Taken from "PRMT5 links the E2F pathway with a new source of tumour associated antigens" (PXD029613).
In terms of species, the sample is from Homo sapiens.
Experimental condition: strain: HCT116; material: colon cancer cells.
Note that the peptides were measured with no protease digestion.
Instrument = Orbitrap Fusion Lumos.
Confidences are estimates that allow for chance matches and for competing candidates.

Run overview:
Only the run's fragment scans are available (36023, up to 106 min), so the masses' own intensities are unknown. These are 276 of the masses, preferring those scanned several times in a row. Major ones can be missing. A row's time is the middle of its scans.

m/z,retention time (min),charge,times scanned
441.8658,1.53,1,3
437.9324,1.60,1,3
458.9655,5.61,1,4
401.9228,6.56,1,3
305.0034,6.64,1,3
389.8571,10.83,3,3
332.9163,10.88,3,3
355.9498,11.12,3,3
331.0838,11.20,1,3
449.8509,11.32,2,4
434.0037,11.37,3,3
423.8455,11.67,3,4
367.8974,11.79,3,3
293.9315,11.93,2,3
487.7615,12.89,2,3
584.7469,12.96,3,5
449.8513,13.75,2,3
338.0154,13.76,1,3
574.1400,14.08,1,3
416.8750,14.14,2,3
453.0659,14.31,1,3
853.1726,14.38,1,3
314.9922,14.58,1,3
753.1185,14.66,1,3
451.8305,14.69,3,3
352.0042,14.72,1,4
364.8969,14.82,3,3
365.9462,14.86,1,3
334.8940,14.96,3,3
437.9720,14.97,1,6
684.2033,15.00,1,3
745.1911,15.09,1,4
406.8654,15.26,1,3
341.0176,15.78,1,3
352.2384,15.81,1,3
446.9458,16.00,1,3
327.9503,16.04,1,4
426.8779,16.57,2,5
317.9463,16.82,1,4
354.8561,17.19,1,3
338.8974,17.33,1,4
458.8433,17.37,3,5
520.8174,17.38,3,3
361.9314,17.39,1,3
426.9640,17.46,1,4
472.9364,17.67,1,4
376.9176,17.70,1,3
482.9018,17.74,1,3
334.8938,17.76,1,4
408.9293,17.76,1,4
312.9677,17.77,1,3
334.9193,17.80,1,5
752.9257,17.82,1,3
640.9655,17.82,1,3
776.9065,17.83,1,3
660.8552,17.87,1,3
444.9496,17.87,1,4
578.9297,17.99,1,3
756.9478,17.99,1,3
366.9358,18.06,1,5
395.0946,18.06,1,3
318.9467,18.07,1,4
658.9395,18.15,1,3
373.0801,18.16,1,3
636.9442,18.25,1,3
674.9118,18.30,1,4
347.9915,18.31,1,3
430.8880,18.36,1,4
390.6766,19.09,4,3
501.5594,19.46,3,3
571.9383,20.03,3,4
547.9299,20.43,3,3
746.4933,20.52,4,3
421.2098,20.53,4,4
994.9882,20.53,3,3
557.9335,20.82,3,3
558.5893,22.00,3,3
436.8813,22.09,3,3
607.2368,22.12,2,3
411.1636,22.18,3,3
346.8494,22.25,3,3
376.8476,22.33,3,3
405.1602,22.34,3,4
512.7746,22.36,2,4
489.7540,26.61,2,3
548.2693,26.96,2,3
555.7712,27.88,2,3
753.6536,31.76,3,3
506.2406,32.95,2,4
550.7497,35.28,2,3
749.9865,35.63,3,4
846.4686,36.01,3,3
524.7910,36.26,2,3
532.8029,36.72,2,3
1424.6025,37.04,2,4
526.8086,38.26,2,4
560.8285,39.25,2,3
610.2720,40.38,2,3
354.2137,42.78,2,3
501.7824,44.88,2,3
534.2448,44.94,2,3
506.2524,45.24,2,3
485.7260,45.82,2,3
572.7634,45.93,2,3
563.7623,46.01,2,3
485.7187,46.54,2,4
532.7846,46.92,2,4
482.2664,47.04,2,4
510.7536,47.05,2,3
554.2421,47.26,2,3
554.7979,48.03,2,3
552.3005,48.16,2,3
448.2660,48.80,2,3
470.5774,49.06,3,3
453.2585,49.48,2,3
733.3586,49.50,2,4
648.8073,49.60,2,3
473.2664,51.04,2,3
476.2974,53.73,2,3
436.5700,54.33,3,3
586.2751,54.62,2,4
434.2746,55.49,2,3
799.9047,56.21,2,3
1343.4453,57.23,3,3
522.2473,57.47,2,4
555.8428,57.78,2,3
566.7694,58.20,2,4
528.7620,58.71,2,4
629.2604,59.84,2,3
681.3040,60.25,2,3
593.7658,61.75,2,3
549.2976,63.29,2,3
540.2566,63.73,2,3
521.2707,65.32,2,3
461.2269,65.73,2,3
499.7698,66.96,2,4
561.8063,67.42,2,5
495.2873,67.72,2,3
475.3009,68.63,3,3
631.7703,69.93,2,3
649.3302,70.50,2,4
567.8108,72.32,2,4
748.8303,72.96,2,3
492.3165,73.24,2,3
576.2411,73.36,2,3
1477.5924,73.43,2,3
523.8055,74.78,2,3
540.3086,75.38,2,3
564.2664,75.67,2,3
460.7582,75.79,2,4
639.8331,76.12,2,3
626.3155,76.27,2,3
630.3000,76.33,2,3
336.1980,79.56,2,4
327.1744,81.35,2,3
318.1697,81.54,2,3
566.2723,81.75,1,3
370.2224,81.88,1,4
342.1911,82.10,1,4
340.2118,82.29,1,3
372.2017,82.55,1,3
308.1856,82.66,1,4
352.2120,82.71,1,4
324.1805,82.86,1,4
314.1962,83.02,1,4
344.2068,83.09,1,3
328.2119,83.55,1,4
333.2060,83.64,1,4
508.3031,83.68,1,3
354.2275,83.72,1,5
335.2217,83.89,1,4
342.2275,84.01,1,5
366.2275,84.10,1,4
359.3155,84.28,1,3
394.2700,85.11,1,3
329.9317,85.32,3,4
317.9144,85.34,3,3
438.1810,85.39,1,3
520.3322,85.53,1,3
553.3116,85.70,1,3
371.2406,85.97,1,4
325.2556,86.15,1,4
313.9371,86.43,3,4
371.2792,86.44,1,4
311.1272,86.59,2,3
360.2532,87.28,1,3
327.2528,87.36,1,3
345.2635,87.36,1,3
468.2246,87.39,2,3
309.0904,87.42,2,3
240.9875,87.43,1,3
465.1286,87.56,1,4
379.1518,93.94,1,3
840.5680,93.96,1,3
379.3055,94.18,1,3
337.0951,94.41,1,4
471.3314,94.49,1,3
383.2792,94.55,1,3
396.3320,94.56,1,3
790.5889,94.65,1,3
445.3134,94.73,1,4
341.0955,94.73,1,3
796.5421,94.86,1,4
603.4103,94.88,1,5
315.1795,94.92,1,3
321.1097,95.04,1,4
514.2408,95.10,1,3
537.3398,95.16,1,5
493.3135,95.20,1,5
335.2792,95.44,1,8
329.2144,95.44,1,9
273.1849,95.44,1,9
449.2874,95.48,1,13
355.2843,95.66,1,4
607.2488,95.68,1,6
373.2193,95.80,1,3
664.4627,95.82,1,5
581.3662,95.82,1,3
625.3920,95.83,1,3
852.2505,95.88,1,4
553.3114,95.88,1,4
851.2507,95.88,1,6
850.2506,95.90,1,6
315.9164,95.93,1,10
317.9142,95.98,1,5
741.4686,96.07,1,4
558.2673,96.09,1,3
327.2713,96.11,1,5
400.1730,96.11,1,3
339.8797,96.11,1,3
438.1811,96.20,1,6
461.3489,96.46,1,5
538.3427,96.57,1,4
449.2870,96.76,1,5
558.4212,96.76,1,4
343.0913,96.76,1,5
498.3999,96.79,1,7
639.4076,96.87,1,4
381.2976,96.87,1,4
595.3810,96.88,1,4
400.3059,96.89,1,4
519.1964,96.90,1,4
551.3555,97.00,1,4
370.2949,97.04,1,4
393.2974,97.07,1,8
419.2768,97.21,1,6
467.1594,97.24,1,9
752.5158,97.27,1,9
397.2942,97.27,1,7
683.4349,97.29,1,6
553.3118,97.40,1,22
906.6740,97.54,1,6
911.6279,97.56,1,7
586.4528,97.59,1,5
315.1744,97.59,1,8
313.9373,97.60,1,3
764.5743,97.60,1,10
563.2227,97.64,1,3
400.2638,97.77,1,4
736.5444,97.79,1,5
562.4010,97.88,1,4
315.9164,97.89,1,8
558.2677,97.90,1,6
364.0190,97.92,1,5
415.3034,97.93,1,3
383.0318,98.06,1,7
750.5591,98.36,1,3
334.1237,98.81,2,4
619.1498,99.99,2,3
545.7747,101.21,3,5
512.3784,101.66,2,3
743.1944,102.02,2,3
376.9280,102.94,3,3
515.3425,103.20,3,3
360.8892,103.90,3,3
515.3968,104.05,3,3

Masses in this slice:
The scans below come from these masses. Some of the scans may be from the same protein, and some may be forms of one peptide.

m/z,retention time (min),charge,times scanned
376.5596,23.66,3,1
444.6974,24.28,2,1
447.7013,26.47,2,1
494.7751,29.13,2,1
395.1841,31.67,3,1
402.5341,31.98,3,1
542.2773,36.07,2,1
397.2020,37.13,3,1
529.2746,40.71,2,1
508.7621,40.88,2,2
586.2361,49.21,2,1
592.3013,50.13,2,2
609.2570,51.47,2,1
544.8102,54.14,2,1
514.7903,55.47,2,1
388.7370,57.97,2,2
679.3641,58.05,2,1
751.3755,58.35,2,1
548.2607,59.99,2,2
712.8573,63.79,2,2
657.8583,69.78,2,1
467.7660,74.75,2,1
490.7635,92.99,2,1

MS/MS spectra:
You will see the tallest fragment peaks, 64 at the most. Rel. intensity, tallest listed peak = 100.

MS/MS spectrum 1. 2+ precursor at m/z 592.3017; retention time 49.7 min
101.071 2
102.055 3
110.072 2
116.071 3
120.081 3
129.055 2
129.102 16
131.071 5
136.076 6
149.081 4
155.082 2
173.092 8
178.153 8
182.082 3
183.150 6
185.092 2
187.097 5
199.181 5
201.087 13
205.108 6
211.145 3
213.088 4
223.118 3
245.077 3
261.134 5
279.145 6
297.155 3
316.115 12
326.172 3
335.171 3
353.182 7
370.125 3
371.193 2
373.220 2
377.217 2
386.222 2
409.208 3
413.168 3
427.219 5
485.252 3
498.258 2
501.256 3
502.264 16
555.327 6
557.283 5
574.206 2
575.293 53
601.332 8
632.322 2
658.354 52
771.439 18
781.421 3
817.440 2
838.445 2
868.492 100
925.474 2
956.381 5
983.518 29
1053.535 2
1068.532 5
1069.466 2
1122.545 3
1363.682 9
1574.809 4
Peak labels: 116.071 y1 +P, 373.220 y3 +RT, 502.264 y4 +E, 601.332 y5 +V, 658.354 y6 +G, 771.439 y7 +L, 386.222 y7++, 868.492 y8 +P, 983.518 y9 +D, 201.087 b2 +AE, 316.115 b3 +D, 413.168 b4 +P, 1068.532 b10, 377.217 y7-H2O++, 173.092 a2, 183.150 int PL-CO, 185.092 int DP-CO, 211.145 int PL, 213.088 int DP, 245.077 int ED, 326.172 int DPL, 102.055 E immonium
Rank 1: AEDPLGVERTP
Assignment confidence: 99%
Alternative assignments: -
Source protein: Zinc finger protein 512B (ZNF512B, Q96KM6)

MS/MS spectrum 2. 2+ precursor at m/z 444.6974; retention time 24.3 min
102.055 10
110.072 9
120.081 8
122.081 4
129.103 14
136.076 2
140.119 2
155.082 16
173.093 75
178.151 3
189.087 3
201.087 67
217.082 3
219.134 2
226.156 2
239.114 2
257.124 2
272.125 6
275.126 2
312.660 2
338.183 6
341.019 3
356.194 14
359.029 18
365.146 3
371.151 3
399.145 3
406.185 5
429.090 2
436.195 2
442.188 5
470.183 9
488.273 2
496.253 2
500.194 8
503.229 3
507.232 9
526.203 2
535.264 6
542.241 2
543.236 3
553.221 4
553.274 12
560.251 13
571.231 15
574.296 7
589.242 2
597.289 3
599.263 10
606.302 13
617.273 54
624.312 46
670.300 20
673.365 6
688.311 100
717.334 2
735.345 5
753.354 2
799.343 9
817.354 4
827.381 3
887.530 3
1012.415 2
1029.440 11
Peak labels: 219.134 y2 +TV, 356.194 y3 +H, 503.229 y4 +M[+15.9949], 560.251 y5 +G, 617.273 y6 +G, 688.311 y7 +A, 817.354 y8 +E, 201.087 b2 +AE, 272.125 b3 +A, 338.183 y3-H2O, 496.253 y5-CH4SO, 542.241 y5-H2O, 553.274 y6-CH4SO, 599.263 y6-H2O, 624.312 y7-CH4SO, 670.300 y7-H2O, 753.354 y8-CH4SO, 799.343 y8-H2O, 173.093 a2, 239.114 int HT, 399.145 int GGM[+15.9949]H, 102.055 E immonium, 110.072 H immonium
Rank 1: AEAGGM[+15.9949]HTV
Assignment confidence: 99%
Alternative assignments: -
Source protein: Regulator of chromosome condensation (RCC1, P18754)

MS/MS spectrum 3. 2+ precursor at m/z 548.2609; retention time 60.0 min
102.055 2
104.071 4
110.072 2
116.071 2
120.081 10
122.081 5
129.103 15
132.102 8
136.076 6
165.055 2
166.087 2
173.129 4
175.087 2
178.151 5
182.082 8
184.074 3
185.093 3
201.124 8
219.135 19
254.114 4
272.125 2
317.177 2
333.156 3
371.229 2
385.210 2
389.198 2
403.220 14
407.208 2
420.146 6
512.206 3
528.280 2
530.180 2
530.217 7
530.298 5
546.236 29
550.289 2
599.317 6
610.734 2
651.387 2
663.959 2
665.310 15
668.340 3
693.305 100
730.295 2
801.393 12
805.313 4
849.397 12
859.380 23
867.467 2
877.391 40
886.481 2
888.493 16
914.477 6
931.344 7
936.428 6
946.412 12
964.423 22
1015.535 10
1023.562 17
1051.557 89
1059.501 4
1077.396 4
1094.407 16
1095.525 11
Peak labels: 132.102 y1 +L, 219.135 y2 +S, 403.220 y4 +PS, 550.289 y5 +F, 546.236 b4, 693.305 b5 +F, 877.391 b7 +PS, 964.423 b8 +S, 201.124 y2-H2O, 385.210 y4-H2O, 859.380 b7-H2O, 946.412 b8-H2O, 389.198 a3, 665.310 a5, 849.397 a7, 936.428 a8, 1095.525 precursor, 185.093 int PS, 254.114 int PSS-H2O, 272.125 int PSS, 102.055 E immonium, 120.081 F immonium
Rank 1: REMEFPSSL
Assignment confidence: 99%
Alternative assignments: -
Source protein: 3'-5' RNA helicase YTHDC2 (YTHDC2, Q9H6S0)

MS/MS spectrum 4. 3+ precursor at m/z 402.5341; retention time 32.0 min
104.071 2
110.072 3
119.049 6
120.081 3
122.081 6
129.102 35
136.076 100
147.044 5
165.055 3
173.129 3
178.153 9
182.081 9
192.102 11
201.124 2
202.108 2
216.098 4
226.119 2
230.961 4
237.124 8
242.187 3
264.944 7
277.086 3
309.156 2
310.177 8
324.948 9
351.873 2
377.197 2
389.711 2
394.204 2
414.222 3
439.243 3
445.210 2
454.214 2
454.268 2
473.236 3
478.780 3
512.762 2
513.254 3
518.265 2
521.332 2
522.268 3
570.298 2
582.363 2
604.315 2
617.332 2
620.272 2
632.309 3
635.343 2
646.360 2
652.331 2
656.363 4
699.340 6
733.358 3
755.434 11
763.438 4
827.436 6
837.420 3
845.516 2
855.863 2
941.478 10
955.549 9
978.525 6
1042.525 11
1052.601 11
Peak labels: 182.081 y1 +Y, 310.177 y2 +K, 570.298 y4 +M[+15.9949]L, 699.340 y5 +E, 827.436 y6 +K, 414.222 y6++, 941.478 y7 +N, 1042.525 y8 +T, 512.762 b8++, 635.343 y5-CH4SO, 763.438 y6-CH4SO, 978.525 y8-CH4SO, 513.254 y8-NH3++, 237.124 a2, 216.098 int TN, 242.187 int LK, 277.086 int EM[+15.9949], 473.236 int TNKE, 518.265 int KEM[+15.9949]L, 136.076 Y immonium
Rank 1: YTNKEM[+15.9949]LKY
Assignment confidence: 99%
Alternative assignments: -
Source protein: 3'-5' RNA helicase YTHDC2 (YTHDC2, Q9H6S0)

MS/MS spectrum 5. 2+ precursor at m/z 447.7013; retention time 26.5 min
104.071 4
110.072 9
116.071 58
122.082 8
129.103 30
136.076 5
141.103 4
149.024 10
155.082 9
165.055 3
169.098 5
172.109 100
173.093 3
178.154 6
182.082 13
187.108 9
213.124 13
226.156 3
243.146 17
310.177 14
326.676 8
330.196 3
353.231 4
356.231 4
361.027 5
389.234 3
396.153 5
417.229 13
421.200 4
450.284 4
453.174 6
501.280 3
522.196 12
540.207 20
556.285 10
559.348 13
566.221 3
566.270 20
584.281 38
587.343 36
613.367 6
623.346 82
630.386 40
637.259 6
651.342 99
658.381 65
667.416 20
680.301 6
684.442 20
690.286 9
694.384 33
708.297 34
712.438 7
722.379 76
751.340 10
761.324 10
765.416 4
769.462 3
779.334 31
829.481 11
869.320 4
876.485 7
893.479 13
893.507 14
Peak labels: 116.071 y1 +P, 187.108 y2 +A, 396.153 b3 +EEH, 453.174 b4 +G, 540.207 b5 +S, 637.259 b6 +P, 708.297 b7 +A, 779.334 b8 +A, 169.098 y2-H2O, 522.196 b5-H2O, 690.286 b7-H2O, 761.324 b8-H2O, 680.301 a7, 751.340 a8, 110.072 H immonium
Rank 1: EEHGSPAAP
Assignment confidence: 99%
Alternative assignments: -
Source protein: Fibroblast growth factor receptor-like 1 (FGFRL1, Q8N441)

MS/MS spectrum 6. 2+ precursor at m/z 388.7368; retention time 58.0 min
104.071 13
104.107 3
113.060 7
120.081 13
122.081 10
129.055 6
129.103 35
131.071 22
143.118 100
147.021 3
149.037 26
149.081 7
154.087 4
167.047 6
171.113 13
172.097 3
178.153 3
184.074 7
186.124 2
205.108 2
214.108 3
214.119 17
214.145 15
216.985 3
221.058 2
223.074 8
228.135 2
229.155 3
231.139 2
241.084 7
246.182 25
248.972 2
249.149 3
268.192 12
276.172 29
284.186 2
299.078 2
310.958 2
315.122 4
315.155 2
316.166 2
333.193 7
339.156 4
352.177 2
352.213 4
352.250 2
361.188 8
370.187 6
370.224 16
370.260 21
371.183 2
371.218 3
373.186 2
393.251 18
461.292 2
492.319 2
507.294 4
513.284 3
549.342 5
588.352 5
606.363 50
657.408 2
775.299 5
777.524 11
Peak labels: 246.182 y2 +KV, 393.251 y3 +F, 492.319 y4 +V, 549.342 y5 +G, 606.363 y6 +G, 171.113 b2 +GL, 228.135 b3 +G, 229.155 y2-NH3, 513.284 b6-H2O, 143.118 a2, 214.119 int GGV, 361.188 int GGVF, 120.081 F immonium
Rank 1: GLGGVFKV
Assignment confidence: 99%
Alternative assignments: -
Source protein: 3'-5' RNA helicase YTHDC2 (YTHDC2, Q9H6S0)

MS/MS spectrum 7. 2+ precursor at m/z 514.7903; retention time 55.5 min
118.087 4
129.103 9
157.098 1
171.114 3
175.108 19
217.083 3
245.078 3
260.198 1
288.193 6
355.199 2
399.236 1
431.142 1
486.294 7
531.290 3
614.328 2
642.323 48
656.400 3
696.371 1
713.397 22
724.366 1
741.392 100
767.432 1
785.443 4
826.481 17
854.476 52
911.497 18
Peak labels: 118.087 y1 +V, 175.108 y2 +G, 288.193 y3 +I, 399.236 b3 +RLE, 642.323 b5 +DQ, 741.392 b6 +V, 854.476 b7 +I, 911.497 b8 +G, 157.098 y2-H2O, 724.366 b6-NH3, 614.328 a5, 713.397 a6, 826.481 a7, 171.114 int IG
Rank 1: RLEDQVIGV
Assignment confidence: 99%
Alternative assignments: -
Source protein: Glutamine and serine-rich protein 1 (QSER1, Q2KHR3)
Apparently also in the isolation window: DEEGLPEKL (2+), giving 245.078 b2, 260.198 y2, 431.142 b4, 486.294 y4, 656.400 y6, 785.443 y7

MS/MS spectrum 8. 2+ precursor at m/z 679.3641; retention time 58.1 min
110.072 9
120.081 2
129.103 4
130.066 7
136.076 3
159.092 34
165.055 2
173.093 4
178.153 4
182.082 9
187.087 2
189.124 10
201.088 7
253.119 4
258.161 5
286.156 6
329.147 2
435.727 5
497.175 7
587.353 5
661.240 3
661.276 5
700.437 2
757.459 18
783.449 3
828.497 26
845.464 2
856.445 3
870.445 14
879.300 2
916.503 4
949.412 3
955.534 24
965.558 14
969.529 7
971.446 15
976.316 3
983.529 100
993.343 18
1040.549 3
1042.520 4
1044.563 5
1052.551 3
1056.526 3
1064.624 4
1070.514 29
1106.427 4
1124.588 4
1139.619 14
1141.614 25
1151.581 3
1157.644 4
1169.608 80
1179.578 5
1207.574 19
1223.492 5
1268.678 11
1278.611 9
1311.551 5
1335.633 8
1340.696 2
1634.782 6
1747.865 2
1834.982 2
Peak labels: 189.124 y2 +VA, 845.464 y7, 916.503 y8 +A, 1044.563 y9 +Q, 1157.644 y10 +L, 201.088 b2 +AE, 870.445 b8, 435.727 b8++, 983.529 b9 +I, 1169.608 b10 +W, 1268.678 b11 +V, 173.093 a2, 955.534 a9, 1141.614 a10, 258.161 int WV-CO, 286.156 int WV, 159.092 W immonium
Rank 1: AELQARSNIWVA
Assignment confidence: 99%
Alternative assignments: -
Source protein: Apoptosis-inducing factor 1, mitochondrial (AIFM1, O95831)

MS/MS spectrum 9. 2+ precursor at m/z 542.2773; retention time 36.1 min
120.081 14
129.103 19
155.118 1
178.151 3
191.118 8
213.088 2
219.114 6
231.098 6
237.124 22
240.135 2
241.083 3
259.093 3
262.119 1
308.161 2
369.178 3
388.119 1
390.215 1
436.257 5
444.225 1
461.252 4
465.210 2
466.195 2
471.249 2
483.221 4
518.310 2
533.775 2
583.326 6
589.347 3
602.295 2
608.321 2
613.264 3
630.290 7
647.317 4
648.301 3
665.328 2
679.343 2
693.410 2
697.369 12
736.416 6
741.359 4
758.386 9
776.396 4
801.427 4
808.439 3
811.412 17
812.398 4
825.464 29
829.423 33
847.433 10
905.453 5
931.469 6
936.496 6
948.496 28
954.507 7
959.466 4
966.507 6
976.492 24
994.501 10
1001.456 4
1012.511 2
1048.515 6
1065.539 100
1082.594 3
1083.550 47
Peak labels: 237.124 y2 +FA, 308.161 y3 +A, 436.257 y4 +K, 583.326 y5 +F, 697.369 y6 +N, 825.464 y7 +K, 954.507 y8 +E, 259.093 b2 +EE, 648.301 b5 +KNF, 776.396 b6 +K, 847.433 b7 +A, 994.501 b8 +F, 219.114 y2-H2O, 808.439 y7-NH3, 936.496 y8-H2O, 241.083 b2-H2O, 369.178 b3-H2O, 483.221 b4-H2O, 630.290 b5-H2O, 758.386 b6-H2O, 829.423 b7-H2O, 976.492 b8-H2O, 231.098 a2, 966.507 a8, 1083.550 precursor, 262.119 int NF, 390.215 int KNF, 461.252 int NFKA, 518.310 int KNFK, 120.081 F immonium
Rank 1: EEKNFKAFA
Assignment confidence: 99%
Alternative assignments: -
Source protein: Large ribosomal subunit protein eL13 (RPL13, P26373)

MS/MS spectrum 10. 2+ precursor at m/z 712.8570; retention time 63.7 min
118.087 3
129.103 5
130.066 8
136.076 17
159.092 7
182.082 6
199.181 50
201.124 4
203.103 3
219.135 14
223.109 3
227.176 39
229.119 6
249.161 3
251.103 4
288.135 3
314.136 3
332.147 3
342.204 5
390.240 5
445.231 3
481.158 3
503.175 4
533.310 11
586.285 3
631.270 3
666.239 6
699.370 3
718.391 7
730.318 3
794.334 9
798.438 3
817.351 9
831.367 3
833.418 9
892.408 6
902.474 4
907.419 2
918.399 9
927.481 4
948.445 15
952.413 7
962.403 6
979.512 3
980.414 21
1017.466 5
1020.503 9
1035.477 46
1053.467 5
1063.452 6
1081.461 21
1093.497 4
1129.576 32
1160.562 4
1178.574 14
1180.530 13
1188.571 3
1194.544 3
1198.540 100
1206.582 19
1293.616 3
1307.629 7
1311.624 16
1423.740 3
Peak labels: 118.087 y1 +V, 219.135 y2 +T, 533.310 y4 +KW, 718.391 y6 +GQ, 833.418 y7 +D, 948.445 y8 +D, 1035.477 y9 +S, 1198.540 y10 +Y, 1311.624 y11 +L, 227.176 b2 +IL, 390.240 b3 +Y, 892.408 b8, 1020.503 b9 +K, 1206.582 b10 +W, 1307.629 b11 +T, 201.124 y2-H2O, 1017.466 y9-H2O, 1180.530 y10-H2O, 1293.616 y11-H2O, 1188.571 b10-H2O, 199.181 a2, 223.109 int YS-CO, 251.103 int YS, 288.135 int WT, 481.158 int YSDD, 136.076 Y immonium, 159.092 W immonium
Rank 1: ILYSDDGQKWTV
Assignment confidence: 99%
Alternative assignments: -
Source protein: Discoidin, CUB and LCCL domain-containing protein 2 (DCBLD2, Q96PD2)

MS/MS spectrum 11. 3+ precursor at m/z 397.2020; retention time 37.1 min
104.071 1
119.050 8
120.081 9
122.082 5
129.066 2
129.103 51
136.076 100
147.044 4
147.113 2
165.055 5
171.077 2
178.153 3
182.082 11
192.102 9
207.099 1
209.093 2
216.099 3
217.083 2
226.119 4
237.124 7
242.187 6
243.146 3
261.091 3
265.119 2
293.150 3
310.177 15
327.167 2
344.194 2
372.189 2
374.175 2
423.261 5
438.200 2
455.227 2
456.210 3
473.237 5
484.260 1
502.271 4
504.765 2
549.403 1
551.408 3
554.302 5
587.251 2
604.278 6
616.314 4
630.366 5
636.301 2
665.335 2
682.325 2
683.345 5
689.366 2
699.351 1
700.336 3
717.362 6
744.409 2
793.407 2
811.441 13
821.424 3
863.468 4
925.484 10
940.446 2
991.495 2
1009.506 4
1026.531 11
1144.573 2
Against scan 4, this peptide measures about 16.00 Da lighter. The peaks in common include scan 4's y1 and y2. Shifted by that mass, divided by the ion's charge: scan 4's b8++ to 504.765, y4 to 554.302, y5 to 683.345, y6 to 811.441, y7 to 925.484.
Peak labels: 182.082 y1 +Y, 310.177 y2 +K, 423.261 y3 +L, 554.302 y4 +M, 683.345 y5 +E, 811.441 y6 +K, 925.484 y7 +N, 1026.531 y8 +T, 265.119 b2 +YT, 636.301 b5 +NKE, 504.765 b8++ +MLK, 293.150 y2-NH3, 665.335 y5-H2O, 1009.506 y8-NH3, 991.495 b8-NH3, 237.124 a2, 216.099 int TN, 242.187 int LK, 243.146 int NK, 261.091 int EM, 344.194 int TNK, 372.189 int NKE, 374.175 int EML, 473.237 int TNKE, 502.271 int KEML, 136.076 Y immonium
Rank 1: YTNKEMLKY
Assignment confidence: 99%
Alternative assignments: -
Source protein: 3'-5' RNA helicase YTHDC2 (YTHDC2, Q9H6S0)

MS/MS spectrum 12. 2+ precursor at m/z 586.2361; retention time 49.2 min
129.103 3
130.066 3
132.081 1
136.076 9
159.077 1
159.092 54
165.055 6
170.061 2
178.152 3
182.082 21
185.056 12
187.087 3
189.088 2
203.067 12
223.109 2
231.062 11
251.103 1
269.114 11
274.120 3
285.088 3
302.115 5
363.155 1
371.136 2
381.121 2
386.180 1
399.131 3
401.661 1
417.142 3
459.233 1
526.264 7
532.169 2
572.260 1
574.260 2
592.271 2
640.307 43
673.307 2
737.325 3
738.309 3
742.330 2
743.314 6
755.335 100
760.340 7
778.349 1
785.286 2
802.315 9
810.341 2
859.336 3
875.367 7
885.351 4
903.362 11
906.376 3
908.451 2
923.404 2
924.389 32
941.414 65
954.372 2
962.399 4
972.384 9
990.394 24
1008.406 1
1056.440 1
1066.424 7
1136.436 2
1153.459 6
Peak labels: 182.082 y1 +Y, 269.114 y2 +S, 526.264 y4 +RT, 640.307 y5 +N, 755.335 y6 +D, 941.414 y7 +W, 1056.440 y8 +D, 231.062 b2 +DD, 417.142 b3 +W, 532.169 b4 +D, 802.315 b6 +NR, 401.661 b6++, 903.362 b7 +T, 990.394 b8 +S, 251.103 y2-H2O, 737.325 y6-H2O, 738.309 y6-NH3, 923.404 y7-H2O, 924.389 y7-NH3, 399.131 b3-H2O, 785.286 b6-NH3, 885.351 b7-H2O, 972.384 b8-H2O, 203.067 a2, 875.367 a7, 962.399 a8, 189.088 int TS, 274.120 int DW-CO, 302.115 int DW, 386.180 int DNR, 459.233 int NRTS, 572.260 int WDNR, 136.076 Y immonium, 159.092 W immonium
Rank 1: DDWDNRTSY
Assignment confidence: 99%
Alternative assignments: -
Source protein: Lysine-specific demethylase 5B (KDM5B, Q9UGL1)

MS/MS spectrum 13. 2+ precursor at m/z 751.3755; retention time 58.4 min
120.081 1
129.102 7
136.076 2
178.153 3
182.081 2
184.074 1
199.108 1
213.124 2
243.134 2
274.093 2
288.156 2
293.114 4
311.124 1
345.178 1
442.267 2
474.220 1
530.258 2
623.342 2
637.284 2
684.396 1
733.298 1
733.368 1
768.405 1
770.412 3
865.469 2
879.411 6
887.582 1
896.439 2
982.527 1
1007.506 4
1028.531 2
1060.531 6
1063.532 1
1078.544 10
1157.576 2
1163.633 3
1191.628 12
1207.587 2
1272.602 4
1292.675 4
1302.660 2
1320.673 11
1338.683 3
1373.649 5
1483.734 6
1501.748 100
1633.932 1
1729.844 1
Peak labels: 182.081 y1 +Y, 311.124 y2 +E, 623.342 y5 +KAL, 865.469 y7 +LE, 1028.531 y8 +Y, 1157.576 y9 +E, 1272.602 y10 +D, 1373.649 y11 +T, 345.178 b3 +KTD, 474.220 b4 +E, 637.284 b5 +Y, 879.411 b7 +LE, 1007.506 b8 +K, 1078.544 b9 +A, 1191.628 b10 +L, 1320.673 b11 +E, 293.114 y2-H2O, 213.124 b2-NH3, 1060.531 b9-H2O, 1302.660 b11-H2O, 1163.633 a10, 1292.675 a11, 1501.748 precursor, 442.267 int LEKA, 136.076 Y immonium
Rank 1: KTDEYLEKALEY
Assignment confidence: 99%
Alternative assignments: -
Source protein: Sphingomyelin phosphodiesterase 4 (SMPD4, Q9NXE4)

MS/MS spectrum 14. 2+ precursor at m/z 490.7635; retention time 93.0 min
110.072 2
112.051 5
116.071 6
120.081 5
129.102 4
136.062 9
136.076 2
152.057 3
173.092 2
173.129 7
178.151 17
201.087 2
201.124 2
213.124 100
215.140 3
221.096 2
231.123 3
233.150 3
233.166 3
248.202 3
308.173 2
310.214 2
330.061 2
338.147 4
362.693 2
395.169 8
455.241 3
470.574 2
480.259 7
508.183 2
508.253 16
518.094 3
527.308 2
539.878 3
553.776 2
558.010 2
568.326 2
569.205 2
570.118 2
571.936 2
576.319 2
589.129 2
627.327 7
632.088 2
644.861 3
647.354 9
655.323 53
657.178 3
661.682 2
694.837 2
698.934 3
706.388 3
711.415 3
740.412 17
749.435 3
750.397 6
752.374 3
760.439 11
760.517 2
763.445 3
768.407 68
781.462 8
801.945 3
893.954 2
Peak labels: 116.071 y1 +P, 213.124 y2 +P, 201.087 b2 +AE, 338.147 b3 +H, 395.169 b4 +G, 508.253 b5 +I, 655.323 b6 +F, 768.407 b7 +L, 750.397 b7-H2O, 173.092 a2, 480.259 a5, 627.327 a6, 740.412 a7, 308.173 int HGI, 455.241 int HGIF, 110.072 H immonium, 120.081 F immonium
Rank 1: AEHGIFLPP
Assignment confidence: 99%
Alternative assignments: -
Source protein: Cilia- and flagella-associated protein 298 (CFAP298, P57076)

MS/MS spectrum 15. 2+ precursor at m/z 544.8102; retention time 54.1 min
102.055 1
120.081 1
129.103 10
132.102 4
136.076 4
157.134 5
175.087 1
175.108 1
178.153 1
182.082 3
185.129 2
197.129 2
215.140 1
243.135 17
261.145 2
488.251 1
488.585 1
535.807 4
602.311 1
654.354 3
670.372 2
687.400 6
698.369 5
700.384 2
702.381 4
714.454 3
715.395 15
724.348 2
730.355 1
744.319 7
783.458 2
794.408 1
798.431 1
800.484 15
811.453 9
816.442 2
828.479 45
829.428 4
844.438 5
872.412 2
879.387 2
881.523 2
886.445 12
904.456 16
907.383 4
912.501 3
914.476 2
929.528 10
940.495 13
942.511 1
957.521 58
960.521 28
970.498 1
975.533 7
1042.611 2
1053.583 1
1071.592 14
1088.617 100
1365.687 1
Peak labels: 132.102 y1 +L, 261.145 y2 +E, 714.454 y6, 960.521 y8 +MD, 602.311 b5, 715.395 b6 +L, 828.479 b7 +L, 957.521 b8 +E, 243.135 y2-H2O, 942.511 y8-H2O, 698.369 b6-NH3, 811.453 b7-NH3, 940.495 b8-NH3, 687.400 a6, 800.484 a7, 929.528 a8, 535.807 precursor-H2O++, 1088.617 precursor, 157.134 int AL-CO, 185.129 int AL, 102.055 E immonium
Rank 1: KMDRALLEL
Assignment confidence: 99%
Alternative assignments: -
Source protein: Elongation factor 2 (EEF2, P13639)

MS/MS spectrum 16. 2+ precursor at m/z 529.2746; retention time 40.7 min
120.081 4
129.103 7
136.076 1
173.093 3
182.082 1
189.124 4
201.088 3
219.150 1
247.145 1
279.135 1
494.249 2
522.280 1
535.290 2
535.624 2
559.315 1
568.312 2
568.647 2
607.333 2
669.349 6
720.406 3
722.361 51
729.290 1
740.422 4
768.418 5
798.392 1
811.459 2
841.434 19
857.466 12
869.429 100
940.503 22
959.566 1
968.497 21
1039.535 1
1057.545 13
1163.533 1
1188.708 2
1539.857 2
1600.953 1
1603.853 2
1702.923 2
Peak labels: 189.124 y2 +VA, 720.406 y6, 857.466 y7 +H, 201.088 b2 +AE, 494.249 b4 +HR, 607.333 b5 +I, 722.361 b6 +D, 869.429 b7 +F, 968.497 b8 +V, 173.093 a2, 841.434 a7, 940.503 a8, 1057.545 precursor, 219.150 int FV-CO, 247.145 int FV, 522.280 int HRID, 120.081 F immonium
Rank 1: AEHRIDFVA
Assignment confidence: 99%
Alternative assignments: -
Source protein: Choline-phosphate cytidylyltransferase A (PCYT1A, P49585)

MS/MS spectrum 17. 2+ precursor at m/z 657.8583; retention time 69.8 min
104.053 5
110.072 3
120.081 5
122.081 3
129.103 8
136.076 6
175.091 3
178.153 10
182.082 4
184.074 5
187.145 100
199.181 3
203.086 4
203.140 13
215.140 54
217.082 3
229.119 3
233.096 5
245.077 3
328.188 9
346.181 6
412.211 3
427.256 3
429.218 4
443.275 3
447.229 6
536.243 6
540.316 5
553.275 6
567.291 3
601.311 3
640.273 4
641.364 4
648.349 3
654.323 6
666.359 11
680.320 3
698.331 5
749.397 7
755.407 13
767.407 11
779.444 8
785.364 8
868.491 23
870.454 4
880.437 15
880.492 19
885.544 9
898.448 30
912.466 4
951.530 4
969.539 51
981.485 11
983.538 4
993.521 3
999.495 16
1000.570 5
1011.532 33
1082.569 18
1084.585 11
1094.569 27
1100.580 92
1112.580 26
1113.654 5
Peak labels: 203.140 y2 +LA, 540.316 y5 +HSL, 641.364 y6 +T, 755.407 y7 +N, 868.491 y8 +L, 969.539 y9 +T, 1100.580 y10 +M, 215.140 b2 +TL, 346.181 b3 +M, 447.229 b4 +T, 912.466 b8, 999.495 b9 +S, 1112.580 b10 +L, 951.530 y9-H2O, 1082.569 y10-H2O, 429.218 b4-H2O, 981.485 b9-H2O, 1094.569 b10-H2O, 187.145 a2, 1084.585 a10, 233.096 int MT, 104.053 M immonium, 110.072 H immonium
Rank 1: TLMTLNTHSLLA
Assignment confidence: 99%
Alternative assignments: -
Source protein: NADH-ubiquinone oxidoreductase chain 4L (MT-ND4L, P03901)

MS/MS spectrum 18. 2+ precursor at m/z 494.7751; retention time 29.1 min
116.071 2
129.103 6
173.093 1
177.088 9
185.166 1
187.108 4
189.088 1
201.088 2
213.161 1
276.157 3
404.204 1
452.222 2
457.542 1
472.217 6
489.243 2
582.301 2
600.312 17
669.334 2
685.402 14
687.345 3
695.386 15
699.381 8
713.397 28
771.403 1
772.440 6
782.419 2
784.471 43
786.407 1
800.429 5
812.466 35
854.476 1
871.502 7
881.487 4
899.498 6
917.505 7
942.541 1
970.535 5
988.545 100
Peak labels: 177.088 y2 +SA, 276.157 y3 +V, 472.217 b4, 600.312 b5 +K, 713.397 b6 +I, 812.466 b7 +V, 899.498 b8 +S, 582.301 b5-H2O, 695.386 b6-H2O, 881.487 b8-H2O, 685.402 a6, 784.471 a7, 871.502 a8, 988.545 precursor
Rank 1: READKIVSA
Assignment confidence: 99%
Alternative assignments: -
Source protein: Leptin receptor (LEPR, P48357)

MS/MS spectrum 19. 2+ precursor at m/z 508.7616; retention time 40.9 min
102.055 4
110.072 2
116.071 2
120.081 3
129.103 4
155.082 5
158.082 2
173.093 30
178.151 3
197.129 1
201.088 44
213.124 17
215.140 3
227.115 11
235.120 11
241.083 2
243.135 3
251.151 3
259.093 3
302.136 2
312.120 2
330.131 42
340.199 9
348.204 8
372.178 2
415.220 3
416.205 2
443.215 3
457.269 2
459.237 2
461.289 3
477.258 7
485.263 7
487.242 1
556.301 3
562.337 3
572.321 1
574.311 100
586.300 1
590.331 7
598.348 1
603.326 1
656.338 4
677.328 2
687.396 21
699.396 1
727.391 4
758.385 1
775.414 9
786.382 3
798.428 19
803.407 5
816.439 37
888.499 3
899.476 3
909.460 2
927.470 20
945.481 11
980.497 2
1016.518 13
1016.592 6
Peak labels: 227.115 y2 +HA, 340.199 y3 +I, 477.258 y4 +H, 574.311 y5 +P, 687.396 y6 +L, 816.439 y7 +E, 945.481 y8 +E, 201.088 b2 +AE, 330.131 b3 +E, 443.215 b4 +L, 677.328 b6 +PH, 927.470 b8 +IH, 798.428 y7-H2O, 312.120 b3-H2O, 909.460 b8-H2O, 173.093 a2, 302.136 a3, 415.220 a4, 899.476 a8, 1016.518 precursor, 215.140 int EL-CO, 235.120 int PH, 241.083 int EE-H2O, 243.135 int EL, 251.151 int HI, 259.093 int EE, 348.204 int LPH, 372.178 int EEL, 461.289 int LPHI, 485.263 int PHIH, 102.055 E immonium, 110.072 H immonium
Rank 1: AEELPHIHA
Assignment confidence: 99%
Alternative assignments: -
Source protein: BolA-like protein 2 (BOLA2, Q9H3K6)

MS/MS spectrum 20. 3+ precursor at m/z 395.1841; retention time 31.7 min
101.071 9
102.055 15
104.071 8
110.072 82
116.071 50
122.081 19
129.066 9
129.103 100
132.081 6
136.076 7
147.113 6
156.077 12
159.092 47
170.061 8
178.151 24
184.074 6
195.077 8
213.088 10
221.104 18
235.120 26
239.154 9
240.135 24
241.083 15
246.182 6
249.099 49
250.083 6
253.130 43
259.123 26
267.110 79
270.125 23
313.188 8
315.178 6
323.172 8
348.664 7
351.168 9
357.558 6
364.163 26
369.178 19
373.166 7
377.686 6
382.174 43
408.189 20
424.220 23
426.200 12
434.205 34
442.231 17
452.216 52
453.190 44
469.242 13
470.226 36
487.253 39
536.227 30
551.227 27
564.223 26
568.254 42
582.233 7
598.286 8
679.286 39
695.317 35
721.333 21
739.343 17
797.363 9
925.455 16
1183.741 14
Peak labels: 116.071 y1 +P, 253.130 y2 +H, 382.174 y3 +E, 568.254 y4 +W, 348.664 y5++ +Q, 797.363 y6 +T, 925.455 y7 +K, 235.120 y2-H2O, 364.163 y3-H2O, 679.286 y5-NH3, 241.083 b2-H2O, 369.178 b3-H2O, 470.226 b4-H2O, 598.286 b5-H2O, 102.055 a1, 453.190 int WEH, 487.253 int EKTQ, 101.071 Q immonium, 110.072 H immonium, 159.092 W immonium
Rank 1: EEKTQWEHP
Assignment confidence: 99%
Alternative assignments: -
Source protein: WW domain-containing oxidoreductase (WWOX, Q9NZC7)

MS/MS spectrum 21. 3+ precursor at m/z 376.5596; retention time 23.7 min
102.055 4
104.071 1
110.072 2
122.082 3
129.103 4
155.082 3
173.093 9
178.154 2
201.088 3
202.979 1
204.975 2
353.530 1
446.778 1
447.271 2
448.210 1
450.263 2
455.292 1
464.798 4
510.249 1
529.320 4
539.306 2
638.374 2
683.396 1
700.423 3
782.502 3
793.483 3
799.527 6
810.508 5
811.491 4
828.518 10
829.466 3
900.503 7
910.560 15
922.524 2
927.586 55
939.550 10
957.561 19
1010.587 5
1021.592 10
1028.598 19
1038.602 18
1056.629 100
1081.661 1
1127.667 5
Peak labels: 799.527 y6, 927.586 y7 +Q, 1056.629 y8 +E, 201.088 b2 +AE, 1010.587 b8, 782.502 y6-NH3, 910.560 y7-NH3, 173.093 a2, 1127.667 precursor, 102.055 E immonium
Rank 1: AEQLRRQKV
Assignment confidence: 99%
Alternative assignments: -
Source protein: Inner centromere protein (INCENP, Q9NQS7)

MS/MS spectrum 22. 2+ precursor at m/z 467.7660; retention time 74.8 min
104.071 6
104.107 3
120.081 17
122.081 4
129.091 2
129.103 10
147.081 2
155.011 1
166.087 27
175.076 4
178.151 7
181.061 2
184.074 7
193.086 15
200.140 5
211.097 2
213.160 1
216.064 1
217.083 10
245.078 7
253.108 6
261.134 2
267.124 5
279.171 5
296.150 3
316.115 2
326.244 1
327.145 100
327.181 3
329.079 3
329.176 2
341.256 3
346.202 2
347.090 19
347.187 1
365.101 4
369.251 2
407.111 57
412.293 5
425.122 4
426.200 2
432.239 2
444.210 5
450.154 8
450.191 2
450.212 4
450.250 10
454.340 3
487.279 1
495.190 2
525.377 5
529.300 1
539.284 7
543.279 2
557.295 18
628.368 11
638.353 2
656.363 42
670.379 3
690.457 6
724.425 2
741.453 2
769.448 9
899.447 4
Peak labels: 166.087 y1 +F, 279.171 y2 +I, 690.457 y6, 245.078 b2 +DE, 316.115 b3 +A, 444.210 b4 +K, 557.295 b5 +L, 656.363 b6 +V, 769.448 b7 +I, 426.200 b4-H2O, 539.284 b5-H2O, 638.353 b6-H2O, 217.083 a2, 529.300 a5, 628.368 a6, 741.453 a7, 326.244 int LVI, 341.256 int KLV, 412.293 int AKLV, 454.340 int KLVI, 120.081 F immonium
Rank 1: DEAKLVIF
Assignment confidence: 99%
Alternative assignments: -
Source protein: Ubiquitin carboxyl-terminal hydrolase 13 (USP13, Q92995)

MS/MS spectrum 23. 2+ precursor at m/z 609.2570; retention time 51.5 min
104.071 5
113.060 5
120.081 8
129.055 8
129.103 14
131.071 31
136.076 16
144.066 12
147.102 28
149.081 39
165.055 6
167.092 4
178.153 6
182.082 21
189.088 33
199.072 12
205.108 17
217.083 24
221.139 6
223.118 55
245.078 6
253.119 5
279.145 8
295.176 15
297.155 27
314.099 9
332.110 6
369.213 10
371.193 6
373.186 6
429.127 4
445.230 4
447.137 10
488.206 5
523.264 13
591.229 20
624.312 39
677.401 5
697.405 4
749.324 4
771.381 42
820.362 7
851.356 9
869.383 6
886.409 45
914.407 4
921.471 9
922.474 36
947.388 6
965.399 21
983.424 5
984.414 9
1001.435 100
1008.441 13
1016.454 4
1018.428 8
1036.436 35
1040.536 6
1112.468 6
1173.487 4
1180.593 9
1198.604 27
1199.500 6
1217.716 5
Peak labels: 182.082 y1 +Y, 253.119 y2 +A, 523.264 y4 +RN, 624.312 y5 +T, 771.381 y6 +F, 886.409 y7 +D, 1001.435 y8 +D, 217.083 b2 +DT, 332.110 b3 +D, 447.137 b4 +D, 851.356 b7 +FTR, 965.399 b8 +N, 1036.436 b9 +A, 869.383 y7-NH3, 983.424 y8-H2O, 984.414 y8-NH3, 199.072 b2-H2O, 314.099 b3-H2O, 429.127 b4-H2O, 947.388 b8-H2O, 1018.428 b9-H2O, 189.088 a2, 1008.441 a9, 120.081 F immonium, 136.076 Y immonium
Rank 1: DTDDFTRNAY
Assignment confidence: 99%
Alternative assignments: -
Source protein: Phospholipid scramblase 4 (PLSCR4, Q9NRQ2)

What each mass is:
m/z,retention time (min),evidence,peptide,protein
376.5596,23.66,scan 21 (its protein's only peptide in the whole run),AEQLRRQKV,INCENP (rests on one peptide)
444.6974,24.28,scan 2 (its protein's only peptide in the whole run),AEAGGM[+15.9949]HTV,RCC1 (rests on one peptide)
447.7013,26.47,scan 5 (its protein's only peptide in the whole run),EEHGSPAAP,FGFRL1 (rests on one peptide)
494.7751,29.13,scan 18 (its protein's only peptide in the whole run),READKIVSA,LEPR (rests on one peptide)
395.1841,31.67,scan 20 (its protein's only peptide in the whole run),EEKTQWEHP,WWOX (rests on one peptide)
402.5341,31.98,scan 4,YTNKEM[+15.9949]LKY,YTHDC2
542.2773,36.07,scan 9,EEKNFKAFA,RPL13
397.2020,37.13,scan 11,YTNKEMLKY,YTHDC2
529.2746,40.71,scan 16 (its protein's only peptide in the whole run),AEHRIDFVA,PCYT1A (rests on one peptide)
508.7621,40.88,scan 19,AEELPHIHA,BOLA2
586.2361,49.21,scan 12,DDWDNRTSY,KDM5B
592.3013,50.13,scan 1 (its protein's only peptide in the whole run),AEDPLGVERTP,ZNF512B (rests on one peptide)
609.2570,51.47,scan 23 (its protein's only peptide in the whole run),DTDDFTRNAY,PLSCR4 (rests on one peptide)
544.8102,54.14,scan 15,KMDRALLEL,EEF2
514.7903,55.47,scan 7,RLEDQVIGV,QSER1
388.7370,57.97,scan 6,GLGGVFKV,YTHDC2
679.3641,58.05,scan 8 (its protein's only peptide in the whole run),AELQARSNIWVA,AIFM1 (rests on one peptide)
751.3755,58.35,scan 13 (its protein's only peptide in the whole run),KTDEYLEKALEY,SMPD4 (rests on one peptide)
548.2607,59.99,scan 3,REMEFPSSL,YTHDC2
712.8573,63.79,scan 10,ILYSDDGQKWTV,DCBLD2
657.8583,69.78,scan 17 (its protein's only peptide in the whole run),TLMTLNTHSLLA,MT-ND4L (rests on one peptide)
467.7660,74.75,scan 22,DEAKLVIF,USP13
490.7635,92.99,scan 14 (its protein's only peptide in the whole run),AEHGIFLPP,CFAP298 (rests on one peptide)

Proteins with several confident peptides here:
- Scans 3, 4, 6 and 11: 3 peptides of 3'-5' RNA helicase YTHDC2 (YTHDC2, Q9H6S0). These scans cover residues 62-70, 389-397 and 1364-1371 of its 1430 residues.